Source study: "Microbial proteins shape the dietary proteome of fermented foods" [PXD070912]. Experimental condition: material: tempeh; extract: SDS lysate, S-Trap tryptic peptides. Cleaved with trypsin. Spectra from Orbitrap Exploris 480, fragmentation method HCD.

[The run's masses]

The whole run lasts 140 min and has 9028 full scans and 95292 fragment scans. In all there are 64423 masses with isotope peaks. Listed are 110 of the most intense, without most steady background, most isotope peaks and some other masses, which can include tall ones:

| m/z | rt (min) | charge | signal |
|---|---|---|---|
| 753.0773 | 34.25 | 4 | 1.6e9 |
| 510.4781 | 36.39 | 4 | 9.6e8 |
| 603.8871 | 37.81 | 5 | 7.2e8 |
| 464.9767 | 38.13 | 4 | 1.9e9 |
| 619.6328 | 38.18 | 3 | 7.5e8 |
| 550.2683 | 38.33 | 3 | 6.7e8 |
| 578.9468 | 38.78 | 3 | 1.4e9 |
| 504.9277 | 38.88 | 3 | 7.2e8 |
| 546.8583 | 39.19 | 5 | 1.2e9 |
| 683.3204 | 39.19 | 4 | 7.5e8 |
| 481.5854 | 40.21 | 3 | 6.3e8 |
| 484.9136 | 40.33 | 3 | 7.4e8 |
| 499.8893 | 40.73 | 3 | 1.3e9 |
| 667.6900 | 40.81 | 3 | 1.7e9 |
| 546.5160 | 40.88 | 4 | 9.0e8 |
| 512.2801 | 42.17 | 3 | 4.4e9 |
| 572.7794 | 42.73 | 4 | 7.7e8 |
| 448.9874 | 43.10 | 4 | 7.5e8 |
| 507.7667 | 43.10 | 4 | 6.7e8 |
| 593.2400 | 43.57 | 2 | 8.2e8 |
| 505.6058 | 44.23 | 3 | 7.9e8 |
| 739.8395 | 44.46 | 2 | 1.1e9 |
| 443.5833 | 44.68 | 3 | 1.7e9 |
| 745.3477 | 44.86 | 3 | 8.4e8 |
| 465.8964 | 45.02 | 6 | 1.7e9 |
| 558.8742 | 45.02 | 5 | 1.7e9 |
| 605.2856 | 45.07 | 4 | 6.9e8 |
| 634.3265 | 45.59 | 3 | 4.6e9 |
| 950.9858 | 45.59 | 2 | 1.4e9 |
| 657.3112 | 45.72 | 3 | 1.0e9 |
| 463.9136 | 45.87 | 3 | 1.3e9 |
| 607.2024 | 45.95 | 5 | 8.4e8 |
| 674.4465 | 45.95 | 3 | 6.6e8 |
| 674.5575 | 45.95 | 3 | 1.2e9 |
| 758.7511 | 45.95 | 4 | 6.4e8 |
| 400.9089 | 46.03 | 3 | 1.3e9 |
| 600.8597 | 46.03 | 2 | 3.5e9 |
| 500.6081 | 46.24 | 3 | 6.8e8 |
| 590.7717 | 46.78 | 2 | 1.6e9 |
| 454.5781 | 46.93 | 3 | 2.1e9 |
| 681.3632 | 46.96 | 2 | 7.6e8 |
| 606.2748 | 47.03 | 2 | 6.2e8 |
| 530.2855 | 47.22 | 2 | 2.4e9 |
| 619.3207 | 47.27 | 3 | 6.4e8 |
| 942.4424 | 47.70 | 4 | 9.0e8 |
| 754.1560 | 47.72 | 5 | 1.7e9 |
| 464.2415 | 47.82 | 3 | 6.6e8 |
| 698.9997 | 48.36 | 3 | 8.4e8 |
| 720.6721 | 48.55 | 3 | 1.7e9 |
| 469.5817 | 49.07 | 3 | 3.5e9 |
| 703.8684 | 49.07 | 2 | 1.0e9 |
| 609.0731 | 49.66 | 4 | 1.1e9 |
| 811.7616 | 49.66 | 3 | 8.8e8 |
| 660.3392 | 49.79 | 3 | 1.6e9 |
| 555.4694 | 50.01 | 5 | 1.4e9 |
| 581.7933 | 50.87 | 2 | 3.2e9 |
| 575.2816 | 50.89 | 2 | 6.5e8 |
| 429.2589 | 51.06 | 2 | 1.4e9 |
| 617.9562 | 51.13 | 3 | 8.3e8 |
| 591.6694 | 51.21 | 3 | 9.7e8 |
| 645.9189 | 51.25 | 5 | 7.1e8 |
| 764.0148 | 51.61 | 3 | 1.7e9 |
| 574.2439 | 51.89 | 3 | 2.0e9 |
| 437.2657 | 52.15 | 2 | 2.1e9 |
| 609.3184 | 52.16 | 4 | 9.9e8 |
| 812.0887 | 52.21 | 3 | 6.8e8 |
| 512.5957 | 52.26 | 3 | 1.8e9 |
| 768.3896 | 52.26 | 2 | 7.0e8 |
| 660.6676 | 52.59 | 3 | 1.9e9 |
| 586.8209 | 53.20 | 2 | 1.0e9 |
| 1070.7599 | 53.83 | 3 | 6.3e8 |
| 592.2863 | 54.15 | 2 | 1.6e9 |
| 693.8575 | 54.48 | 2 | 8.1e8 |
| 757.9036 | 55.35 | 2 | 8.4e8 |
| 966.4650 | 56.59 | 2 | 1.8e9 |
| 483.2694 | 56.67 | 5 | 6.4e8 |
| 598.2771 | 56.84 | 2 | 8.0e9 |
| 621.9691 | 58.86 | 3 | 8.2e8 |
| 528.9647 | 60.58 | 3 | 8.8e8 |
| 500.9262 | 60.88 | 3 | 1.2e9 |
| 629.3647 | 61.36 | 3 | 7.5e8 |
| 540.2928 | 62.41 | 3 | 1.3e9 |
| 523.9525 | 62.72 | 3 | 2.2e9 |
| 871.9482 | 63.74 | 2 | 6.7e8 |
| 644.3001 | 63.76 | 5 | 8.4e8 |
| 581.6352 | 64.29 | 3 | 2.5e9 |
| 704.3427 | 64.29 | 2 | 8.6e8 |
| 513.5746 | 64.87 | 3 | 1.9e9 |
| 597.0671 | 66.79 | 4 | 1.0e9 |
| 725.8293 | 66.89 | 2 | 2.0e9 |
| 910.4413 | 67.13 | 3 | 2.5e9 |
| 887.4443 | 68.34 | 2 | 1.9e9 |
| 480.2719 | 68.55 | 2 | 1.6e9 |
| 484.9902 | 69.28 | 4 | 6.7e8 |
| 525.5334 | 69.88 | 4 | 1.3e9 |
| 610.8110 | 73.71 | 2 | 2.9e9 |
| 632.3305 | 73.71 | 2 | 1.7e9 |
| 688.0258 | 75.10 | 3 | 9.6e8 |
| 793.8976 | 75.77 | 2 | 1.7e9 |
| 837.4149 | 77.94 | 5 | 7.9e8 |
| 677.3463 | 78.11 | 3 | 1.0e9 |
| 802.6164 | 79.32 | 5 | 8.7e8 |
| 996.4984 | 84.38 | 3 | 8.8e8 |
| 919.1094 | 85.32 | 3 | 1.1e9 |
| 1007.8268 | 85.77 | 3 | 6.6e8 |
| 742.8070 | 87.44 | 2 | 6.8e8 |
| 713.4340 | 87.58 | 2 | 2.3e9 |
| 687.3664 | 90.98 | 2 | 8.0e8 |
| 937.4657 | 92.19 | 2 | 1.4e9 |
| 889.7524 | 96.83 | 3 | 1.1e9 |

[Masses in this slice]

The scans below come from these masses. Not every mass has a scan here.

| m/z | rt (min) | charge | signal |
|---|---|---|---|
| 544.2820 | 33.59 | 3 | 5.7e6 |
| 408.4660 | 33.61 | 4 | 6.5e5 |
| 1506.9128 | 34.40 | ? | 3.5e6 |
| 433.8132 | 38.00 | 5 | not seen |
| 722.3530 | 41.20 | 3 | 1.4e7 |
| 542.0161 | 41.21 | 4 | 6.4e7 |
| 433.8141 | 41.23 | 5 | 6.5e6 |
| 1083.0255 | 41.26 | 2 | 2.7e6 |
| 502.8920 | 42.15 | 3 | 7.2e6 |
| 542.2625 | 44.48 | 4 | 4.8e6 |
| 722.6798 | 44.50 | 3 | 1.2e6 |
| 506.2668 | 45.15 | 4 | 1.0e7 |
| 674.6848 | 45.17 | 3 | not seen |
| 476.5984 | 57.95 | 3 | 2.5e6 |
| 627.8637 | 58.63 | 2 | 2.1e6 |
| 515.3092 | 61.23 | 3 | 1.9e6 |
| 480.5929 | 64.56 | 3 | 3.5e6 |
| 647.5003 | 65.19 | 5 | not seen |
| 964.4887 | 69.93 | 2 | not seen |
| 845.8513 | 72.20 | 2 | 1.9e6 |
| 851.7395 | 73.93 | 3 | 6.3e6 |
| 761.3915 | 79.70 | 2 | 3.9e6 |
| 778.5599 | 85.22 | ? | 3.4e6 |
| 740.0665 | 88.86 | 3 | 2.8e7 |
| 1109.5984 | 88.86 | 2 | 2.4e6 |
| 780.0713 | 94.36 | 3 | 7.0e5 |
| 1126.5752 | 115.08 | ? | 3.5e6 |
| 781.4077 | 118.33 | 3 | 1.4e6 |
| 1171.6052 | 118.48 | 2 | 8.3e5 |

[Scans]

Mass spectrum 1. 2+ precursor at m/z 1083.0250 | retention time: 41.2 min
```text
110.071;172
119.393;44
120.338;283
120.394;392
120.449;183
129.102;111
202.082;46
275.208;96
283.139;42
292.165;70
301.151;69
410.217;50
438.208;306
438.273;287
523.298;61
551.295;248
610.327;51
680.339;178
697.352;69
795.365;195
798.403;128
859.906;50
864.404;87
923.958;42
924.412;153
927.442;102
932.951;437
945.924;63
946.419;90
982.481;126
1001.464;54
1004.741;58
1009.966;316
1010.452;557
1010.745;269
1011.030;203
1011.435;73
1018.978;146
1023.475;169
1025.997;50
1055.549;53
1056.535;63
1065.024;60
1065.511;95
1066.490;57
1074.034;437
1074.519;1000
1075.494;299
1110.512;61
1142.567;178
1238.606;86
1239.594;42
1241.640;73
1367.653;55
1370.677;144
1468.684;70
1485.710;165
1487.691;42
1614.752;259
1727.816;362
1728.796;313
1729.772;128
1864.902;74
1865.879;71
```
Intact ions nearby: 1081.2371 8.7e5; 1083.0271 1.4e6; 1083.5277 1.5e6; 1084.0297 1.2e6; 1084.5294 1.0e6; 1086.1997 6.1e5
Candidate peptides:
- NSVHLEDEVSKETSGDYKK (prob. 0.99)
Fragment ions:
- 110.071: imm(H)
- 129.102: y1-H2O
- 202.082: b2
- 275.208: y2
- 283.139: b3-H2O
- 292.165: int YK
- 301.151: b3
- 410.217: a4
- 438.208: b4
- 438.273: y3
- 523.298: a5
- 551.295: b5
- 610.327: y5
- 680.339: b6
- 697.352: y6
- 795.365: b7
- 798.403: y7
- 864.404: b16++
- 923.958: y16-H2O++
- 924.412: b8
- 927.442: y8
- 932.951: y16++
- 945.924: b17++
- 946.419: b17++ iso1
- 982.481: y17++
- 1001.464: b18-NH3++
- 1009.966: b18++
- 1023.475: b9
- 1025.997: y18++
- 1055.549: y9
- 1074.034: parent-H2O++
- 1074.519: parent-NH3++
- 1110.512: b10
- 1142.567: y10
- 1238.606: b11
- 1241.640: y11
- 1367.653: b12
- 1370.677: y12
- 1468.684: b13
- 1485.710: y13
- 1614.752: y14
- 1727.816: y15
- 1864.902: y16

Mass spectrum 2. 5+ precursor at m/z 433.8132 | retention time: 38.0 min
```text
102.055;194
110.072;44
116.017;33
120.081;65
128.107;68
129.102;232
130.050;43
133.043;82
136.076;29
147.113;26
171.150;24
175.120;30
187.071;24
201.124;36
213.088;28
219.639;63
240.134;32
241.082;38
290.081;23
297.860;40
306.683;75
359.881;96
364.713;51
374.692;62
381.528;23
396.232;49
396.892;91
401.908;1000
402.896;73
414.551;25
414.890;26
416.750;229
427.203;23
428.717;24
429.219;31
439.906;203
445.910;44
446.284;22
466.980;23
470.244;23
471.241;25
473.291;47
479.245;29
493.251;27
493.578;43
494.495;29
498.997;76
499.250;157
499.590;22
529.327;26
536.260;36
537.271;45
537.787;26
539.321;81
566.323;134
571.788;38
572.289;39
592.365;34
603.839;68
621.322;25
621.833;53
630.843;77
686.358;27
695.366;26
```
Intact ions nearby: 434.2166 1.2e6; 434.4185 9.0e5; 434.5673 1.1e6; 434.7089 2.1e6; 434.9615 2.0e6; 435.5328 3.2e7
Candidate peptides:
- NSVHLEDEVSKETSGDYKK (prob. 0.60)
- another sequence or form (prob. 0.40)
Fragment ions:
- 102.055: imm(E)
- 110.072: imm(H)
- 129.102: y1-H2O
- 136.076: imm(Y)
- 147.113: y1
- 219.639: y3++
- 381.528: y10+++
- 414.551: y11+++
- 414.890: y11+++ iso1
- 571.788: y10++
- 572.289: y10++ iso1
- 621.322: y11++

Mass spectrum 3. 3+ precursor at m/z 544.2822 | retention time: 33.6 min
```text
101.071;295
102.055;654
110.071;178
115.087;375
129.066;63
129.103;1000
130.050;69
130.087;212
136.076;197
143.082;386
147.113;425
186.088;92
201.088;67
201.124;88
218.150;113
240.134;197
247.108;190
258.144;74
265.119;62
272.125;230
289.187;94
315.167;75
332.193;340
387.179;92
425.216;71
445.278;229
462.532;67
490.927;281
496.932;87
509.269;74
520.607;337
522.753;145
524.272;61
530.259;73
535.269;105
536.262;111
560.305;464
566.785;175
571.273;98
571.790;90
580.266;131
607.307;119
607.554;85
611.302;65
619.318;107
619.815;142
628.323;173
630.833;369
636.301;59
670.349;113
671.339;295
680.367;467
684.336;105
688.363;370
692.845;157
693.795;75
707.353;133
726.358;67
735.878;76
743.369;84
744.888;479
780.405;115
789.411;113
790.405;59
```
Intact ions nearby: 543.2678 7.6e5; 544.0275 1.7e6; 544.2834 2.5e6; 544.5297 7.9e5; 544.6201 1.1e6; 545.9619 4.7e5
Candidate peptides:
- AAEVKDRAAETAEAAK (prob. 0.90)
Fragment ions:
- 102.055: imm(E)
- 115.087: a2
- 129.103: y1-H2O
- 130.087: y1-NH3
- 143.082: b2
- 147.113: y1
- 201.124: y2-NH3
- 218.150: y2
- 272.125: b3
- 289.187: y3
- 509.269: y10++
- 520.607: y15+++
- 566.785: y11++
- 571.790: b11++
- 607.307: b12++
- 630.833: y12++
- 680.367: y13++
- 707.353: b14++
- 735.878: y14-H2O++
- 744.888: y14++
- 780.405: y15++
- 790.405: y8

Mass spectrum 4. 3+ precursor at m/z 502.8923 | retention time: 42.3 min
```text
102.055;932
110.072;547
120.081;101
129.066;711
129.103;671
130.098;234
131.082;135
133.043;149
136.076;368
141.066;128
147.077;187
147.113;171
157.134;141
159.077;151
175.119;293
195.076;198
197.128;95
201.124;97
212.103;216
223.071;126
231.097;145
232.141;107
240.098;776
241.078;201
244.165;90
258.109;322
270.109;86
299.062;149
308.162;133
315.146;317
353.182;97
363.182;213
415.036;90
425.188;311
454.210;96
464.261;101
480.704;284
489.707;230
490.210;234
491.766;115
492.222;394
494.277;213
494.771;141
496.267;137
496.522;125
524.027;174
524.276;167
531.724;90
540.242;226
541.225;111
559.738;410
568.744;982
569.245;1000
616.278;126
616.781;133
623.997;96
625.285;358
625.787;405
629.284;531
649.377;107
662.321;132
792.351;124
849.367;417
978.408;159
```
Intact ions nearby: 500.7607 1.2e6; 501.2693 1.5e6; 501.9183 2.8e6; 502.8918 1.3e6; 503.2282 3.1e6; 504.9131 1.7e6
Candidate peptides:
- EQLGTEGYHEMGR (prob. 0.99)
Fragment ions:
- 102.055: a1
- 110.072: imm(H)
- 131.082: int GT-CO
- 136.076: imm(Y)
- 141.066: int GT-H2O
- 159.077: int GT
- 175.119: y1
- 231.097: int TE
- 232.141: y2
- 240.098: b2-H2O
- 258.109: b2
- 315.146: y5++
- 353.182: b3-H2O
- 363.182: y3
- 425.188: y7++
- 480.704: y8-H2O++
- 489.707: y8++
- 490.210: y8++ iso1
- 492.222: y4
- 531.724: y9-NH3++
- 559.738: y10-H2O++
- 568.744: y10++
- 569.245: y10++ iso1
- 616.278: y11-H2O++
- 616.781: y11-H2O++ iso1
- 625.285: y11++
- 625.787: y11++ iso1
- 629.284: y5
- 792.351: y6
- 849.367: y7
- 978.408: y8

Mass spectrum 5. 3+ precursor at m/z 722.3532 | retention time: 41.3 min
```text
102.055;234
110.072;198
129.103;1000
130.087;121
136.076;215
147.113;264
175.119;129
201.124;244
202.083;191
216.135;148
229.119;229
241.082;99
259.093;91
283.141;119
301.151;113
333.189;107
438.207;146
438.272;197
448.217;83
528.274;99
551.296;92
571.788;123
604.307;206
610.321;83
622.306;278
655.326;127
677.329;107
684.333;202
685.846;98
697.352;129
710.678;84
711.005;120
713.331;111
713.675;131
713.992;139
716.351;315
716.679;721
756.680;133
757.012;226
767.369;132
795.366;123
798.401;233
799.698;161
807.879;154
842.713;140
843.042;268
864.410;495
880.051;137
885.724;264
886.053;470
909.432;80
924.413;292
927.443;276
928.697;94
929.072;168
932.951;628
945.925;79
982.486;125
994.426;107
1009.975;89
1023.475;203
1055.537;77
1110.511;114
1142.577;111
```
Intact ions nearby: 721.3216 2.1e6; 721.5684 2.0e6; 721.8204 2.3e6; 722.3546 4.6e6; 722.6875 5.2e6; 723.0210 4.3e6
Same neutral mass as scan 1, in a different charge state and at about the same time. The peaks in common include that scan's y5, y6, y7, y8, y9, y10, y16++ and y17++.
Candidate peptides:
- NSVHLEDEVSKETSGDYKK (prob. 0.99)
Fragment ions:
- 102.055: imm(E)
- 110.072: imm(H)
- 129.103: y1-H2O
- 130.087: y1-NH3
- 136.076: imm(Y)
- 147.113: y1
- 201.124: int EV-CO
- 202.083: b2
- 216.135: int SK
- 229.119: int EV
- 283.141: b3-H2O
- 301.151: b3
- 438.207: b4
- 438.272: y3
- 528.274: y9++
- 551.296: b5
- 571.788: y10++
- 610.321: y5
- 622.306: y16+++
- 655.326: y17+++
- 677.329: y12-NH3++
- 684.333: b12++
- 685.846: y12++
- 697.352: y6
- 716.351: parent-H2O+++
- 716.679: parent-NH3+++
- 767.369: a7
- 795.366: b7
- 798.401: y7
- 807.879: y14++
- 909.432: y8-H2O
- 924.413: b8
- 927.443: y8
- 932.951: y16++
- 945.925: b17++
- 982.486: y17++
- 1009.975: b18++
- 1023.475: b9
- 1055.537: y9
- 1110.511: b10
- 1142.577: y10

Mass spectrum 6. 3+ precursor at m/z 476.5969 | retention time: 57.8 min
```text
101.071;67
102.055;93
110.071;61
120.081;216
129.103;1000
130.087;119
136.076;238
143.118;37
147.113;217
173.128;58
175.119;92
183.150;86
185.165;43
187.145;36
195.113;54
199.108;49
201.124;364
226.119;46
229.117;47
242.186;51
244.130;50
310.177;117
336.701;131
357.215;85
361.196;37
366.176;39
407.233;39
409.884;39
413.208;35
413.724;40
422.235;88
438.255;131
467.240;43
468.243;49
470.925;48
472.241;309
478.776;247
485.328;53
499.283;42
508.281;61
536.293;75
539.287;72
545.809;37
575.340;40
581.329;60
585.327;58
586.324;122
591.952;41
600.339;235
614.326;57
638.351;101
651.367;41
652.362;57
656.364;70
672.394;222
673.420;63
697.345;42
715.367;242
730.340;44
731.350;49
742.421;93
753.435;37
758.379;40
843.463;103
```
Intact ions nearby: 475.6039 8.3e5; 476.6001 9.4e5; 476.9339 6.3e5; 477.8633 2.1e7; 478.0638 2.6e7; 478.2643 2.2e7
Candidate peptides:
- DLKDIKELYYK (prob. 0.99)
Fragment ions:
- 102.055: imm(E)
- 129.103: y1-H2O
- 130.087: y1-NH3
- 136.076: imm(Y)
- 147.113: y1
- 201.124: a2
- 229.117: b2
- 242.186: int LK
- 244.130: int KD
- 310.177: y2
- 357.215: b3
- 413.724: y6-NH3++
- 422.235: y6++
- 438.255: y10+++
- 470.925: parent-NH3+++
- 472.241: b4
- 478.776: y7++
- 536.293: y8++
- 585.327: b5
- 586.324: y4
- 600.339: y9++
- 715.367: y5
- 843.463: y6

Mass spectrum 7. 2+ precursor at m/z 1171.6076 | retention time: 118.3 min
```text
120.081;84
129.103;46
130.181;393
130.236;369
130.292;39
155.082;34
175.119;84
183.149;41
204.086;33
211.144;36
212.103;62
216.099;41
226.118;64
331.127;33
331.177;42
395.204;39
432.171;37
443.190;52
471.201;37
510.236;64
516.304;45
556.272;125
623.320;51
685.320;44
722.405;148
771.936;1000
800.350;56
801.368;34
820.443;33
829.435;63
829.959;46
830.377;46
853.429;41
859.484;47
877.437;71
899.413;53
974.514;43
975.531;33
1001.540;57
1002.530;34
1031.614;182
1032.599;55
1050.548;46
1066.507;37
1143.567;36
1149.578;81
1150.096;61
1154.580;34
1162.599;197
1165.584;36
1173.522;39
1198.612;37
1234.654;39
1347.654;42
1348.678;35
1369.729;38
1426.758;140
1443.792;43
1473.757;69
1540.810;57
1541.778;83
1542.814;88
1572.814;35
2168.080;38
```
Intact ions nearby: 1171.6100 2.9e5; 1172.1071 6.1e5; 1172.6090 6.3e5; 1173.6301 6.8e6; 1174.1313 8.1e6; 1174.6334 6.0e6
Candidate peptides:
- [Acetyl]-ANTNLEDVPSLDLMTELLRR (prob. 0.90)
Fragment ions:
- 175.119: y1
- 216.099: int NT
- 443.190: b4
- 556.272: b5
- 685.320: b6
- 722.405: y12++
- 771.936: y13++
- 800.350: b7
- 820.443: y14-H2O++
- 829.435: y14++
- 899.413: b8
- 1031.614: y8
- 1162.599: parent-H2O++
- 1426.758: y12-NH3
- 1443.792: y12
- 2168.080: b19

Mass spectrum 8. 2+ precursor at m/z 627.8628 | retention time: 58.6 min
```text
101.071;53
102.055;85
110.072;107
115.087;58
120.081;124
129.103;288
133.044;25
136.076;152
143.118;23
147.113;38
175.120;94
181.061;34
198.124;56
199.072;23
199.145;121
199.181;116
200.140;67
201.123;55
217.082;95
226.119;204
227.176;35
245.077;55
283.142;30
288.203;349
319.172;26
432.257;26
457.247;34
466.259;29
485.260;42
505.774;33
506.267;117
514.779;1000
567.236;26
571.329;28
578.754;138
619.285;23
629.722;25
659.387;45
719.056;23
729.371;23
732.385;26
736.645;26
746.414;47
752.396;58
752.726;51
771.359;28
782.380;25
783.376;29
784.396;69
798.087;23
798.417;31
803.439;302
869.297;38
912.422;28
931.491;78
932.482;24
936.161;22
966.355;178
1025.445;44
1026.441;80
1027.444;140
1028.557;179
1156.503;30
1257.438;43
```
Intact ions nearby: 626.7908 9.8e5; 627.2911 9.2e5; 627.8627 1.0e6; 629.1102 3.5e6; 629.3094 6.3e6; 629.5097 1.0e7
Candidate peptides:
- LLPQGSGGIISGR (prob. 0.99)
Fragment ions:
- 101.071: imm(Q)
- 175.120: y1
- 199.181: a2
- 227.176: b2
- 283.142: int PQG
- 319.172: y3
- 432.257: y4
- 457.247: y10-H2O++
- 466.259: y10++
- 505.774: y11-H2O++
- 506.267: y11-NH3++
- 514.779: y11++
- 571.329: y12++
- 659.387: y7
- 746.414: y8
- 803.439: y9
- 931.491: y10
- 1028.557: y11

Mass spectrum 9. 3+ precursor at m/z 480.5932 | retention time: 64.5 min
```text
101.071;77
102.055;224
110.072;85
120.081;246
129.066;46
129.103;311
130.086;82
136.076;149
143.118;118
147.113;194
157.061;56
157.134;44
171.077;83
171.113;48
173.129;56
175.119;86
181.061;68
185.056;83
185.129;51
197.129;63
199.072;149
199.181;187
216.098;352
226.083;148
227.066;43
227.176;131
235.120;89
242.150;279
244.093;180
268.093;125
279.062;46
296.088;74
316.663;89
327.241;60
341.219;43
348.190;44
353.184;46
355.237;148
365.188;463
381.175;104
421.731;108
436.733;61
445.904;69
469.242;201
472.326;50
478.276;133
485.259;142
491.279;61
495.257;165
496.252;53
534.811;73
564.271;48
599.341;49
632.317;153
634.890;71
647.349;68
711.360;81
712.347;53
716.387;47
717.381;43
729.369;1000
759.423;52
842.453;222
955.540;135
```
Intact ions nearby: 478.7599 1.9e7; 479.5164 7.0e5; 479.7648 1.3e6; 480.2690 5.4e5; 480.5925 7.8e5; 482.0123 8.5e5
Candidate peptides:
- NEGALLLPHFNSK (prob. 0.99)
Fragment ions:
- 101.071: int GA-CO
- 102.055: imm(E)
- 110.072: imm(H)
- 120.081: imm(F)
- 129.066: int GA
- 129.103: y1-H2O
- 130.086: y1-NH3
- 147.113: y1
- 157.134: int AL-CO
- 185.129: int AL
- 199.181: int LL-CO
- 216.098: a2
- 226.083: b2-H2O
- 227.066: b2-NH3
- 227.176: int LL
- 235.120: int PH
- 242.150: int GAL
- 244.093: b2
- 316.663: y5++
- 348.190: y3
- 355.237: int GALL
- 365.188: y6++
- 421.731: y7++
- 478.276: y8++
- 495.257: y4
- 534.811: y9++
- 632.317: y5
- 711.360: y6-H2O
- 712.347: y6-NH3
- 729.369: y6
- 842.453: y7
- 955.540: y8

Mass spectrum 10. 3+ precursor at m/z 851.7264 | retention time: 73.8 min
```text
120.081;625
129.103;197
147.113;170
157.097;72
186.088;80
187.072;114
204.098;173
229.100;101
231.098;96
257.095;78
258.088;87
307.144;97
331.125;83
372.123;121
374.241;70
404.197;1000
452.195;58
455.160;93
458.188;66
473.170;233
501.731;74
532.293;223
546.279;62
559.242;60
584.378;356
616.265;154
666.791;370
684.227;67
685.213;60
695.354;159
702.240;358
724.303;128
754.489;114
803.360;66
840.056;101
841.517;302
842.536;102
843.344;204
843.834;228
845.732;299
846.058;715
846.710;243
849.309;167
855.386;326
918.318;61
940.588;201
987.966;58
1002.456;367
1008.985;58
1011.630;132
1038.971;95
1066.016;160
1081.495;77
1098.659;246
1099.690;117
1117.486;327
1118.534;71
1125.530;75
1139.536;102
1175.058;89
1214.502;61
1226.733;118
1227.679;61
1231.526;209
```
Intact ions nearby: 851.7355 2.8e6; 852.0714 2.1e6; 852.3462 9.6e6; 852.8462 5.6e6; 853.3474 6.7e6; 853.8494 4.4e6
Candidate peptides: none found

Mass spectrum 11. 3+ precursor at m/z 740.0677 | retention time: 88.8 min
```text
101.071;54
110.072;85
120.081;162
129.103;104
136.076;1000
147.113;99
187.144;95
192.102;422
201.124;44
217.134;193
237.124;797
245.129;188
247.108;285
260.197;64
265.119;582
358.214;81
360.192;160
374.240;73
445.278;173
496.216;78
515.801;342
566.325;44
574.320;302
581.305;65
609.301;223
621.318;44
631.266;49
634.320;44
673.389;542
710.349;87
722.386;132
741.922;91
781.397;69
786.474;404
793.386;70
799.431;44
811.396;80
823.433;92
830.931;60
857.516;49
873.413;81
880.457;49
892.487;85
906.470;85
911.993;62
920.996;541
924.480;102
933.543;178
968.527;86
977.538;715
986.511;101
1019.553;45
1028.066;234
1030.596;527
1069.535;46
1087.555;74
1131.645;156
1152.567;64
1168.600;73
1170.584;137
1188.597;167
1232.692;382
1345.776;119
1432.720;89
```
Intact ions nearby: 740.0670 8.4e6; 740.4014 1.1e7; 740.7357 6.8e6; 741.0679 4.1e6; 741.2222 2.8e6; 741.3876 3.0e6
Candidate peptides:
- YTIGSVDHITTPFIVEANLK (prob. 0.99)
Fragment ions:
- 110.072: imm(H)
- 120.081: imm(F)
- 129.103: y1-H2O
- 136.076: imm(Y)
- 147.113: y1
- 217.134: int PF-CO
- 237.124: a2
- 245.129: int PF
- 247.108: b2-H2O
- 260.197: y2
- 265.119: b2
- 358.214: int PFI
- 360.192: b3-H2O
- 374.240: y3
- 445.278: y4
- 515.801: y9++
- 566.325: y10++
- 574.320: y5
- 634.320: b12-H2O++
- 673.389: y6
- 741.922: y13++
- 786.474: y7
- 799.431: y14++
- 873.413: b8
- 892.487: y16++
- 911.993: y17-H2O++
- 920.996: y17++
- 933.543: y8
- 968.527: y18-H2O++
- 977.538: y18++
- 1019.553: y19-NH3++
- 1028.066: y19++
- 1030.596: y9
- 1069.535: b10-H2O
- 1087.555: b10
- 1131.645: y10
- 1170.584: b11-H2O
- 1188.597: b11
- 1232.692: y11
- 1345.776: y12
- 1432.720: b13

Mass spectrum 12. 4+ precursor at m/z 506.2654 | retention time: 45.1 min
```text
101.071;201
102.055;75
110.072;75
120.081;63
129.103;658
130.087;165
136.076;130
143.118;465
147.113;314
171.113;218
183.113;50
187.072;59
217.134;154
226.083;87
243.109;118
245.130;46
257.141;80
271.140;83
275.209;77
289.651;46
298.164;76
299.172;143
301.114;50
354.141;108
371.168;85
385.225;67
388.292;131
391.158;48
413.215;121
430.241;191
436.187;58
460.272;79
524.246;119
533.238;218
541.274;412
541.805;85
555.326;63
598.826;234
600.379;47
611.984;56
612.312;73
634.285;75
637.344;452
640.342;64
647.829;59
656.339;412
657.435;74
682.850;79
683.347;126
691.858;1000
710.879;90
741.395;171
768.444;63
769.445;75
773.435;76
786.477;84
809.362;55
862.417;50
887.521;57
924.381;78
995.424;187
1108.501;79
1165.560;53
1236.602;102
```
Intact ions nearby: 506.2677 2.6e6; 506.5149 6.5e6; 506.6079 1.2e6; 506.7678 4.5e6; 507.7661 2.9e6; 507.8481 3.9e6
Candidate peptides:
- AVQNQVADNYYRPDLKK (prob. 0.99)
Fragment ions:
- 101.071: imm(Q)
- 129.103: y1-H2O
- 130.087: y1-NH3
- 136.076: imm(Y)
- 143.118: a2
- 147.113: y1
- 171.113: b2
- 187.072: int AD
- 243.109: int QN
- 275.209: y2
- 299.172: b3
- 301.114: int ADN
- 371.168: int QNQ
- 388.292: y3
- 413.215: b4
- 460.272: y7++
- 524.246: b5-NH3
- 541.274: b5
- 541.805: y8++
- 598.826: y9++
- 640.342: b6
- 647.829: y10-NH3++
- 656.339: y10++
- 682.850: y11-H2O++
- 683.347: y11-NH3++
- 691.858: y11++
- 741.395: y12++
- 809.362: b14-NH3++
Probably co-isolated: KQLQGVNLTPC[Carbamidomethyl]EK, 3+, precursor 505.61. Ions: y3 436.187, y4 533.238, b5 555.326, y5 634.285

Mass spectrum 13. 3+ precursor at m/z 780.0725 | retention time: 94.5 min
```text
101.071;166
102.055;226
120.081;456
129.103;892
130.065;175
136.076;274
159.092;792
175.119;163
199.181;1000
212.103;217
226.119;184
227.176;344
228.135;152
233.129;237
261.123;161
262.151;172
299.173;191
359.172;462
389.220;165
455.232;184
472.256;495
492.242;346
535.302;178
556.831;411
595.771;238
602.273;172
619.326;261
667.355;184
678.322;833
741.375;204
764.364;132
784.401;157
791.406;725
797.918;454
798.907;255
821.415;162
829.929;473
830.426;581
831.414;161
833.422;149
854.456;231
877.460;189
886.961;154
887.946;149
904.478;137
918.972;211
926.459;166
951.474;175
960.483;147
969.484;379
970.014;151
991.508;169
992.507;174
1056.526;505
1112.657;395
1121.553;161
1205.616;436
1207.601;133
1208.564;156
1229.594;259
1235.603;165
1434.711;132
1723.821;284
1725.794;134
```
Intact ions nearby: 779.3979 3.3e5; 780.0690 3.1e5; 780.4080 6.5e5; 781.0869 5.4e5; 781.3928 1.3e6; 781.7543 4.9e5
Candidate peptides:
- LIPYKPDYLDESILWTESR (prob. 0.99)
Fragment ions:
- 102.055: imm(E)
- 136.076: imm(Y)
- 159.092: imm(W)
- 175.119: y1
- 199.181: a2
- 227.176: b2
- 262.151: y2
- 389.220: int PYK
- 492.242: y4
- 678.322: y5
- 764.364: int PYKPDY
- 791.406: y6
- 904.478: y7
- 926.459: y15++
- 991.508: y8
- 992.507: y8 iso1
- 1056.526: y17++
- 1235.603: y10
- 1434.711: b12
- 1723.821: y14

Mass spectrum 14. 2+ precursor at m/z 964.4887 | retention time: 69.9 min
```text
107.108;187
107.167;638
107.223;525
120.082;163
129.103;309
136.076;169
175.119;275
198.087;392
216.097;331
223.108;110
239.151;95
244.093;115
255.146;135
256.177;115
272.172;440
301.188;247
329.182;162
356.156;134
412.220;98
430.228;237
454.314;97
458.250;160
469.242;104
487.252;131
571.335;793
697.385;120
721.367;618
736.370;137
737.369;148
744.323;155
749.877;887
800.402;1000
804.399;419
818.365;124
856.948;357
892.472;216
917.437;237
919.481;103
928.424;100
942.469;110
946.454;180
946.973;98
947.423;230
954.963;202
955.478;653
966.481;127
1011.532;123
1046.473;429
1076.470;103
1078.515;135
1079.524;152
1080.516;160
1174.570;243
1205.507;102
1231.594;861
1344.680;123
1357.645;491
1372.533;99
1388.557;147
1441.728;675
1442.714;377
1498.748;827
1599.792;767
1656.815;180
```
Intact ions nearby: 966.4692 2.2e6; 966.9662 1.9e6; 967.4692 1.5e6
Candidate peptides:
- GSAITGPIGKEC[Carbamidomethyl]ADLWPR (prob. 0.99)
Fragment ions:
- 175.119: y1
- 198.087: b3-H2O
- 216.097: b3
- 255.146: y2-NH3
- 272.172: y2
- 301.188: a4
- 329.182: b4
- 412.220: b5-H2O
- 430.228: b5
- 458.250: y3
- 469.242: b6-H2O
- 487.252: b6
- 571.335: y4
- 697.385: b8
- 721.367: y12++
- 749.877: y13++
- 800.402: y14++
- 856.948: y15++
- 892.472: y16++
- 917.437: y7
- 955.478: parent-H2O++
- 1046.473: y8
- 1174.570: y9
- 1231.594: y10
- 1344.680: y11
- 1357.645: b14
- 1441.728: y12
- 1498.748: y13
- 1599.792: y14
- 1656.815: b16

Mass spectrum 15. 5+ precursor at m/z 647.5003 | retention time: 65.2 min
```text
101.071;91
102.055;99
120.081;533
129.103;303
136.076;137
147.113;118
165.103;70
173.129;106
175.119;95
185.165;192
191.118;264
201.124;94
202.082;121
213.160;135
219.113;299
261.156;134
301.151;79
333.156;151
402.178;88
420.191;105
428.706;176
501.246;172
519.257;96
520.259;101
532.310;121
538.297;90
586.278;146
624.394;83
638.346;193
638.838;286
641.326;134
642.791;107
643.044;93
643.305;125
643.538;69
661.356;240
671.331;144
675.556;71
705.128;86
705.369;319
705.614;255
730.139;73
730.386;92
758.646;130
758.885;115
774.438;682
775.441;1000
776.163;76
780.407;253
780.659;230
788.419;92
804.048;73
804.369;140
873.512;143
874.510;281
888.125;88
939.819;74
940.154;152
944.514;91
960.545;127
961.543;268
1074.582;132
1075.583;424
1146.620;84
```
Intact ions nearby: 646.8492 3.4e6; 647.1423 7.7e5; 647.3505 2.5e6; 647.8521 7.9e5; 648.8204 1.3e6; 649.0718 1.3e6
Candidate peptides:
- LVFC[Carbamidomethyl]LQQAEDDKC[Carbamidomethyl]GDIGISIDHDDGTRR (prob. 0.40)
- another sequence or form (prob. 0.60)
Fragment ions:
- 101.071: imm(Q)
- 102.055: imm(E)
- 120.081: imm(F)
- 175.119: y1
- 185.165: a2
- 213.160: b2
- 420.191: y7-NH3++
- 428.706: y7++
- 520.259: b4
- 586.278: y10++
- 671.331: y12++
- 804.369: b13++

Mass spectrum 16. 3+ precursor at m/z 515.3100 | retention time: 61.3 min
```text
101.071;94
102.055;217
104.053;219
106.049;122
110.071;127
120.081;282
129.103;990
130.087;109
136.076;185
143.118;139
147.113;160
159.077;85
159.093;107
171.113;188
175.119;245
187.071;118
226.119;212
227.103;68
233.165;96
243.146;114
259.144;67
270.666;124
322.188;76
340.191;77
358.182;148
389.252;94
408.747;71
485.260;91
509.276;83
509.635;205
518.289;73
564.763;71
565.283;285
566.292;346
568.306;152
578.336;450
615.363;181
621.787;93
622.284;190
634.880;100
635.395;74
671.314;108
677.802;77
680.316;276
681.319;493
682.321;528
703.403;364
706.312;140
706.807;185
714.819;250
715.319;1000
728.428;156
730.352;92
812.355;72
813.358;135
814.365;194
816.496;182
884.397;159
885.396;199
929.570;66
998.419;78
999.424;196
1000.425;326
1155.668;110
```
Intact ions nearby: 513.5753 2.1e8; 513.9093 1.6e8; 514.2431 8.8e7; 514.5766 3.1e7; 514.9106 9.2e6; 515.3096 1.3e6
Candidate peptides:
- KFIPEIIGKEIEK (prob. 0.99)
Fragment ions:
- 102.055: imm(E)
- 120.081: imm(F)
- 129.103: y1-H2O
- 130.087: y1-NH3
- 147.113: y1
- 259.144: b2-NH3
- 389.252: b3
- 408.747: y7++
- 509.635: parent-NH3+++
- 518.289: y4
- 578.336: b10++
- 634.880: b11++
- 703.403: y6
- 728.428: b6
- 816.496: y7
- 929.570: y8
- 1155.668: b10

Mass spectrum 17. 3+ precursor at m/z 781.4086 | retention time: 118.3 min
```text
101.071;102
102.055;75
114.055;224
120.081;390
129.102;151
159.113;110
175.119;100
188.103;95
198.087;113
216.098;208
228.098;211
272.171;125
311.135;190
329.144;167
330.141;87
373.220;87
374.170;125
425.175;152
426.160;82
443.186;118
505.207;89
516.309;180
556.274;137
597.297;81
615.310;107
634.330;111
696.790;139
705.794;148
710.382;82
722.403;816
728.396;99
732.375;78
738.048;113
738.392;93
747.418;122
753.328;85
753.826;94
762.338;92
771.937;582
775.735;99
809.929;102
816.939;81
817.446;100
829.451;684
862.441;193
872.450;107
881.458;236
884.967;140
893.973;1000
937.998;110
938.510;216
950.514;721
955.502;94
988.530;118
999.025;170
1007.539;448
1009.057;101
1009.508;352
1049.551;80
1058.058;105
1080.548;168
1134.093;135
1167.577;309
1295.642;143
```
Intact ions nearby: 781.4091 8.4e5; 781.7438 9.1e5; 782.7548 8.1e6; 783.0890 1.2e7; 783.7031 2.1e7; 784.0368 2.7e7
Same neutral mass as scan 7, at another charge and at about the same time. Shared peaks include that scan's b4, b5, y1, y12++, y13++ and y14++.
Candidate peptides:
- [Acetyl]-ANTNLEDVPSLDLMTELLRR (prob. 0.99)
Fragment ions:
- 102.055: imm(E)
- 114.055: b1
- 175.119: y1
- 188.103: int NT-CO
- 198.087: int NT-H2O
- 216.098: int NT
- 228.098: b2
- 311.135: b3-H2O
- 329.144: b3
- 330.141: int NTN
- 425.175: b4-H2O
- 426.160: b4-NH3
- 443.186: b4
- 516.309: y8++
- 556.274: b5
- 722.403: y12++
- 771.937: y13++
- 775.735: parent-NH3+++
- 829.451: y14++
- 884.967: y15-H2O++
- 893.973: y15++
- 950.514: y16++
- 999.025: y17-NH3++
- 1007.539: y17++
- 1049.551: y18-NH3++
- 1058.058: y18++

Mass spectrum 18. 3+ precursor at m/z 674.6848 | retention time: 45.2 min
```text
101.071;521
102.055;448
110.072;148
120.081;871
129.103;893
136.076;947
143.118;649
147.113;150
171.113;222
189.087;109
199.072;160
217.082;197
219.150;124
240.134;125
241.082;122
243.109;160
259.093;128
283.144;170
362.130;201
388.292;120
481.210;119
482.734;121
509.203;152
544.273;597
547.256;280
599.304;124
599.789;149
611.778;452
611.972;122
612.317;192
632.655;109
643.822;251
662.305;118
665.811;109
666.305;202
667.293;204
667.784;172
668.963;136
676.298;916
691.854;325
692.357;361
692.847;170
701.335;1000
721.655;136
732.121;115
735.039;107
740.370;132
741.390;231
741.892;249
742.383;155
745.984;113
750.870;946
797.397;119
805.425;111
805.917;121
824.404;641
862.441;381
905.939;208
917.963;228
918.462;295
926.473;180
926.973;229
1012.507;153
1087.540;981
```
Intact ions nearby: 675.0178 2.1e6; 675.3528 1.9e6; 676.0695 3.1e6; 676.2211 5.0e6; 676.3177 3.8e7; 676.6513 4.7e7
The same neutral mass as scan 12, in a different charge state and at about the same time. Recurring here: that scan's b2, y1, y3, y11++ and y12++.
Candidate peptides:
- AVQNQVADNYYRPDLKK (prob. 0.90)
Fragment ions:
- 101.071: imm(Q)
- 129.103: y1-H2O
- 136.076: imm(Y)
- 143.118: a2
- 147.113: y1
- 171.113: b2
- 388.292: y3
- 691.854: y11++
- 692.357: y11++ iso1
- 741.390: y12++
- 741.892: y12++ iso1
- 805.425: y13++
- 862.441: y14++
- 917.963: y15-NH3++
- 918.462: y15-NH3++ iso1
- 926.473: y15++
- 926.973: y15++ iso1

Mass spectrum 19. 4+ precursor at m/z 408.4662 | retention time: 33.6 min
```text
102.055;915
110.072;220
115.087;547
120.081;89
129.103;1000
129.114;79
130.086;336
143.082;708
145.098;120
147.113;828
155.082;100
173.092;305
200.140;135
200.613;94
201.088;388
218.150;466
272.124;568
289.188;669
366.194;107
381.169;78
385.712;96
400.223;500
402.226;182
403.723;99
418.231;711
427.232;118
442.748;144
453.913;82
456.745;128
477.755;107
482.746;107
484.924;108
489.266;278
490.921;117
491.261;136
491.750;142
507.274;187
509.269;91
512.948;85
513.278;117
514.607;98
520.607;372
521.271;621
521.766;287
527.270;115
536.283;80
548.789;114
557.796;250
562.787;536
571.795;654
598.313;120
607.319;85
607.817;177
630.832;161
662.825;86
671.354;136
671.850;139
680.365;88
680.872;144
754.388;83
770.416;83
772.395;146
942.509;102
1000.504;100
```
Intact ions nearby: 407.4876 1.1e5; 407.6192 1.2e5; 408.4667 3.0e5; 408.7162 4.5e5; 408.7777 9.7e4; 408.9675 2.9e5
Same neutral mass as scan 3, at another charge and at about the same time. Shared peaks include that scan's b12++, y1, y2, y3, y10++, y12++, y13++ and y15+++.
Candidate peptides:
- AAEVKDRAAETAEAAK (prob. 0.99)
Fragment ions:
- 102.055: imm(E)
- 115.087: a2
- 129.103: y1-H2O
- 129.114: imm(R)
- 130.086: y1-NH3
- 143.082: b2
- 145.098: y3++
- 147.113: y1
- 155.082: int TA-H2O
- 173.092: int TA
- 200.140: y2-H2O
- 200.613: y4-H2O++
- 201.088: int AE
- 218.150: y2
- 272.124: b3
- 289.188: y3
- 385.712: b7++
- 400.223: y4-H2O
- 418.231: y4
- 453.913: y13+++
- 456.745: b9++
- 489.266: y5
- 509.269: y10++
- 520.607: y15+++
- 521.271: b10++
- 562.787: b11-H2O++
- 571.795: b11++
- 598.313: b12-H2O++
- 607.319: b12++
- 630.832: y12++
- 662.825: b13-H2O++
- 671.354: y13-H2O++
- 671.850: y13-NH3++
- 680.365: y13++
- 680.872: y13++ iso1
- 770.416: b7
- 772.395: y8-H2O
- 1000.504: y10-NH3

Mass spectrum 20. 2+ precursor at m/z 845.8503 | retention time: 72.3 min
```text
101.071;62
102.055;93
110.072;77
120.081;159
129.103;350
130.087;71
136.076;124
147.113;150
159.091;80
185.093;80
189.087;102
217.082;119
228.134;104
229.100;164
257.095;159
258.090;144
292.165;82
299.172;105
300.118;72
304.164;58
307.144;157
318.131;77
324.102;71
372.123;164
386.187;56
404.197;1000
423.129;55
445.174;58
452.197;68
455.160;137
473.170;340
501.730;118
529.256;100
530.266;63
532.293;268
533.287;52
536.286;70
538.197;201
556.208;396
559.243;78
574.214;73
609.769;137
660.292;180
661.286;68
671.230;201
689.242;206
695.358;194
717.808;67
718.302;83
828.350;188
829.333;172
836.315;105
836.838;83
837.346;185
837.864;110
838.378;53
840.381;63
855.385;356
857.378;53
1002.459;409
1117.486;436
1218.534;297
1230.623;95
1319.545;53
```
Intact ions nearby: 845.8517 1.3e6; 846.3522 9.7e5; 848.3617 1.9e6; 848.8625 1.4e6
Candidate peptides:
- C[Pyro-carbamidomethyl]LDTTDFC[Carbamidomethyl]YKPC[Carbamidomethyl]K (prob. 0.75)
- another sequence or form (prob. 0.25)
Fragment ions:
- 120.081: imm(F)
- 129.103: y1-H2O
- 130.087: y1-NH3
- 136.076: imm(Y)
- 147.113: y1
- 189.087: int DT-CO
- 217.082: int DT
- 229.100: a2
- 257.095: b2
- 258.090: int PC[Carbamidomethyl]
- 292.165: int YK
- 300.118: int DTT-H2O
- 307.144: y2
- 318.131: int DTT
- 324.102: int C[Carbamidomethyl]Y
- 372.123: b3
- 386.187: y3-H2O
- 404.197: y3
- 445.174: a4
- 452.197: int C[Carbamidomethyl]YK
- 455.160: b4-H2O
- 473.170: b4
- 501.730: y7++
- 532.293: y4
- 556.208: b5-H2O
- 559.243: y8++
- 574.214: b5
- 609.769: y9++
- 660.292: y10++
- 671.230: b6-H2O
- 689.242: b6
- 695.358: y5
- 717.808: y11++
- 836.315: b7
- 836.838: parent-H2O++
- 837.346: parent-NH3++
- 855.385: y6
- 1002.459: y7
- 1117.486: y8
- 1218.534: y9

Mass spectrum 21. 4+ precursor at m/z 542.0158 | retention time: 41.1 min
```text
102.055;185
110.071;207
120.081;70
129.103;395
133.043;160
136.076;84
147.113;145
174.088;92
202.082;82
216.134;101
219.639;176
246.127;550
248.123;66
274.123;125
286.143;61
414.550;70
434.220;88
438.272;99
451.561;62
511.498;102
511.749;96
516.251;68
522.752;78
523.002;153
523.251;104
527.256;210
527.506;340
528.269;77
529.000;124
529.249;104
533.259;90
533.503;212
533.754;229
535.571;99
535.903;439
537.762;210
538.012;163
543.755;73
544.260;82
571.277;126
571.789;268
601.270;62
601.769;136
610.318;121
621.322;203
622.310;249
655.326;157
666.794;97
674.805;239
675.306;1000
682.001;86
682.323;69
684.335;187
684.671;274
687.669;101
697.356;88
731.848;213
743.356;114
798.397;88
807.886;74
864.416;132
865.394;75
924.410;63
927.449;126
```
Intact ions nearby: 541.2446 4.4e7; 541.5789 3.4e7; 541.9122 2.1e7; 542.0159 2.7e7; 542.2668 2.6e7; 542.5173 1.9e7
The same neutral mass as scan 1, at another charge and at about the same time. Recurring here: that scan's b2, b8, y3, y5, y6, y7 and y8.
Candidate peptides:
- NSVHLEDEVSKETSGDYKK (prob. 0.99)
Fragment ions:
- 102.055: imm(E)
- 110.071: imm(H)
- 129.103: y1-H2O
- 136.076: imm(Y)
- 147.113: y1
- 174.088: a2
- 202.082: b2
- 219.639: y3++
- 414.550: y11+++
- 438.272: y3
- 528.269: y9++
- 537.762: parent-NH3++++
- 538.012: parent-NH3++++ iso1
- 571.789: y10++
- 610.318: y5
- 621.322: y11++
- 622.310: y16+++
- 655.326: y17+++
- 684.335: b12++
- 697.356: y6
- 743.356: y13++
- 798.397: y7
- 807.886: y14++
- 864.416: y15++
- 924.410: b8
- 927.449: y8

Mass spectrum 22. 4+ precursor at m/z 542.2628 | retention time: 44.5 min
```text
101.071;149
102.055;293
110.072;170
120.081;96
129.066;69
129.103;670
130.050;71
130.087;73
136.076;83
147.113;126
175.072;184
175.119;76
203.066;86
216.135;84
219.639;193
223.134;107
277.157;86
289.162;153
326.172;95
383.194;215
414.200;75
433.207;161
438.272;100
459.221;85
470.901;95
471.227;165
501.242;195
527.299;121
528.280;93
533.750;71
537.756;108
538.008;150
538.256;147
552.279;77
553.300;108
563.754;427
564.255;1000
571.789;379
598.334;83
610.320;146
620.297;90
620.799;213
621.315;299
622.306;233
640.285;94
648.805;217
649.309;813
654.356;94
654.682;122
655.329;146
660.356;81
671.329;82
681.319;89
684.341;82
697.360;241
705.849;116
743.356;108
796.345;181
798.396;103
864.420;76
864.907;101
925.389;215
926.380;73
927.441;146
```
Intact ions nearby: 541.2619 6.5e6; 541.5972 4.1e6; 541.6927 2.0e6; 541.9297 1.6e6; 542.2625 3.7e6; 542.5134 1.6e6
Compared with scan 5, the neutral mass is about 0.98 Da heavier. Recurring here: that scan's y5, y6, y7, y8, y9++, y10++, y16+++ and y17+++. Moved by the same mass: scan 5's b2 to 203.066, b5 to 552.279, b7 to 796.345, b8 to 925.389.
Candidate peptides:
- N[Deamidated]SVHLEDEVSKETSGDYKK (prob. 0.98)
Fragment ions:
- 102.055: imm(E)
- 110.072: imm(H)
- 129.103: y1-H2O
- 130.087: y1-NH3
- 136.076: imm(Y)
- 147.113: y1
- 175.072: a2
- 203.066: b2
- 219.639: y3++
- 277.157: y4++
- 438.272: y3
- 528.280: y9++
- 537.756: parent-H2O++++
- 538.008: parent-NH3++++
- 538.256: parent-NH3++++ iso1
- 552.279: b5
- 553.300: y4
- 571.789: y10++
- 610.320: y5
- 620.297: b11++
- 621.315: y11++
- 622.306: y16+++
- 655.329: y17+++
- 681.319: b6
- 684.341: y18+++
- 697.360: y6
- 743.356: y13++
- 796.345: b7
- 798.396: y7
- 864.420: y15++
- 925.389: b8
- 927.441: y8

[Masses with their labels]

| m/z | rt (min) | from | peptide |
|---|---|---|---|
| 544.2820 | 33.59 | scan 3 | AAEVKDRAAETAEAAK |
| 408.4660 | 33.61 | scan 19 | AAEVKDRAAETAEAAK |
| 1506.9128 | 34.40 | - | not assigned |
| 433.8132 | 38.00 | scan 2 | NSVHLEDEVSKETSGDYKK (uncertain) |
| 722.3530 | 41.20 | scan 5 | NSVHLEDEVSKETSGDYKK |
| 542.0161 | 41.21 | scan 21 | NSVHLEDEVSKETSGDYKK |
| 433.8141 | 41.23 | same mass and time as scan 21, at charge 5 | NSVHLEDEVSKETSGDYKK |
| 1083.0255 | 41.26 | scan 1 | NSVHLEDEVSKETSGDYKK |
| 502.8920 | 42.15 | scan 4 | EQLGTEGYHEMGR |
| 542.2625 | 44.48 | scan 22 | N[Deamidated]SVHLEDEVSKETSGDYKK |
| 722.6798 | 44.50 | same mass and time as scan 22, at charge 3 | N[Deamidated]SVHLEDEVSKETSGDYKK |
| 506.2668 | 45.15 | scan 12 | AVQNQVADNYYRPDLKK |
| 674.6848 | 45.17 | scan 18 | AVQNQVADNYYRPDLKK |
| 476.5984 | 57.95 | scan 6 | DLKDIKELYYK |
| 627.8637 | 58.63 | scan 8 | LLPQGSGGIISGR |
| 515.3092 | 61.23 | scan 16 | KFIPEIIGKEIEK |
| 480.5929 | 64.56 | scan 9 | NEGALLLPHFNSK |
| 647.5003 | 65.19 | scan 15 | LVFC[Carbamidomethyl]LQQAEDDKC[Carbamidomethyl]GDIGISIDHDDGTRR (only a guess) |
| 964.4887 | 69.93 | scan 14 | GSAITGPIGKEC[Carbamidomethyl]ADLWPR |
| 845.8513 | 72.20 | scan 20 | C[Pyro-carbamidomethyl]LDTTDFC[Carbamidomethyl]YKPC[Carbamidomethyl]K (uncertain) |
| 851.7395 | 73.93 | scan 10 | not assigned |
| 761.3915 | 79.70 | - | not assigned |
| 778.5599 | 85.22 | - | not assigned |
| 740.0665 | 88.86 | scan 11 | YTIGSVDHITTPFIVEANLK |
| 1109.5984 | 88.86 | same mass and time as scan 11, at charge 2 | YTIGSVDHITTPFIVEANLK |
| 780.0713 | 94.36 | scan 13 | LIPYKPDYLDESILWTESR |
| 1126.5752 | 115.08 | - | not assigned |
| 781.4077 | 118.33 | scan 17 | [Acetyl]-ANTNLEDVPSLDLMTELLRR |
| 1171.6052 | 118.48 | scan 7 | [Acetyl]-ANTNLEDVPSLDLMTELLRR |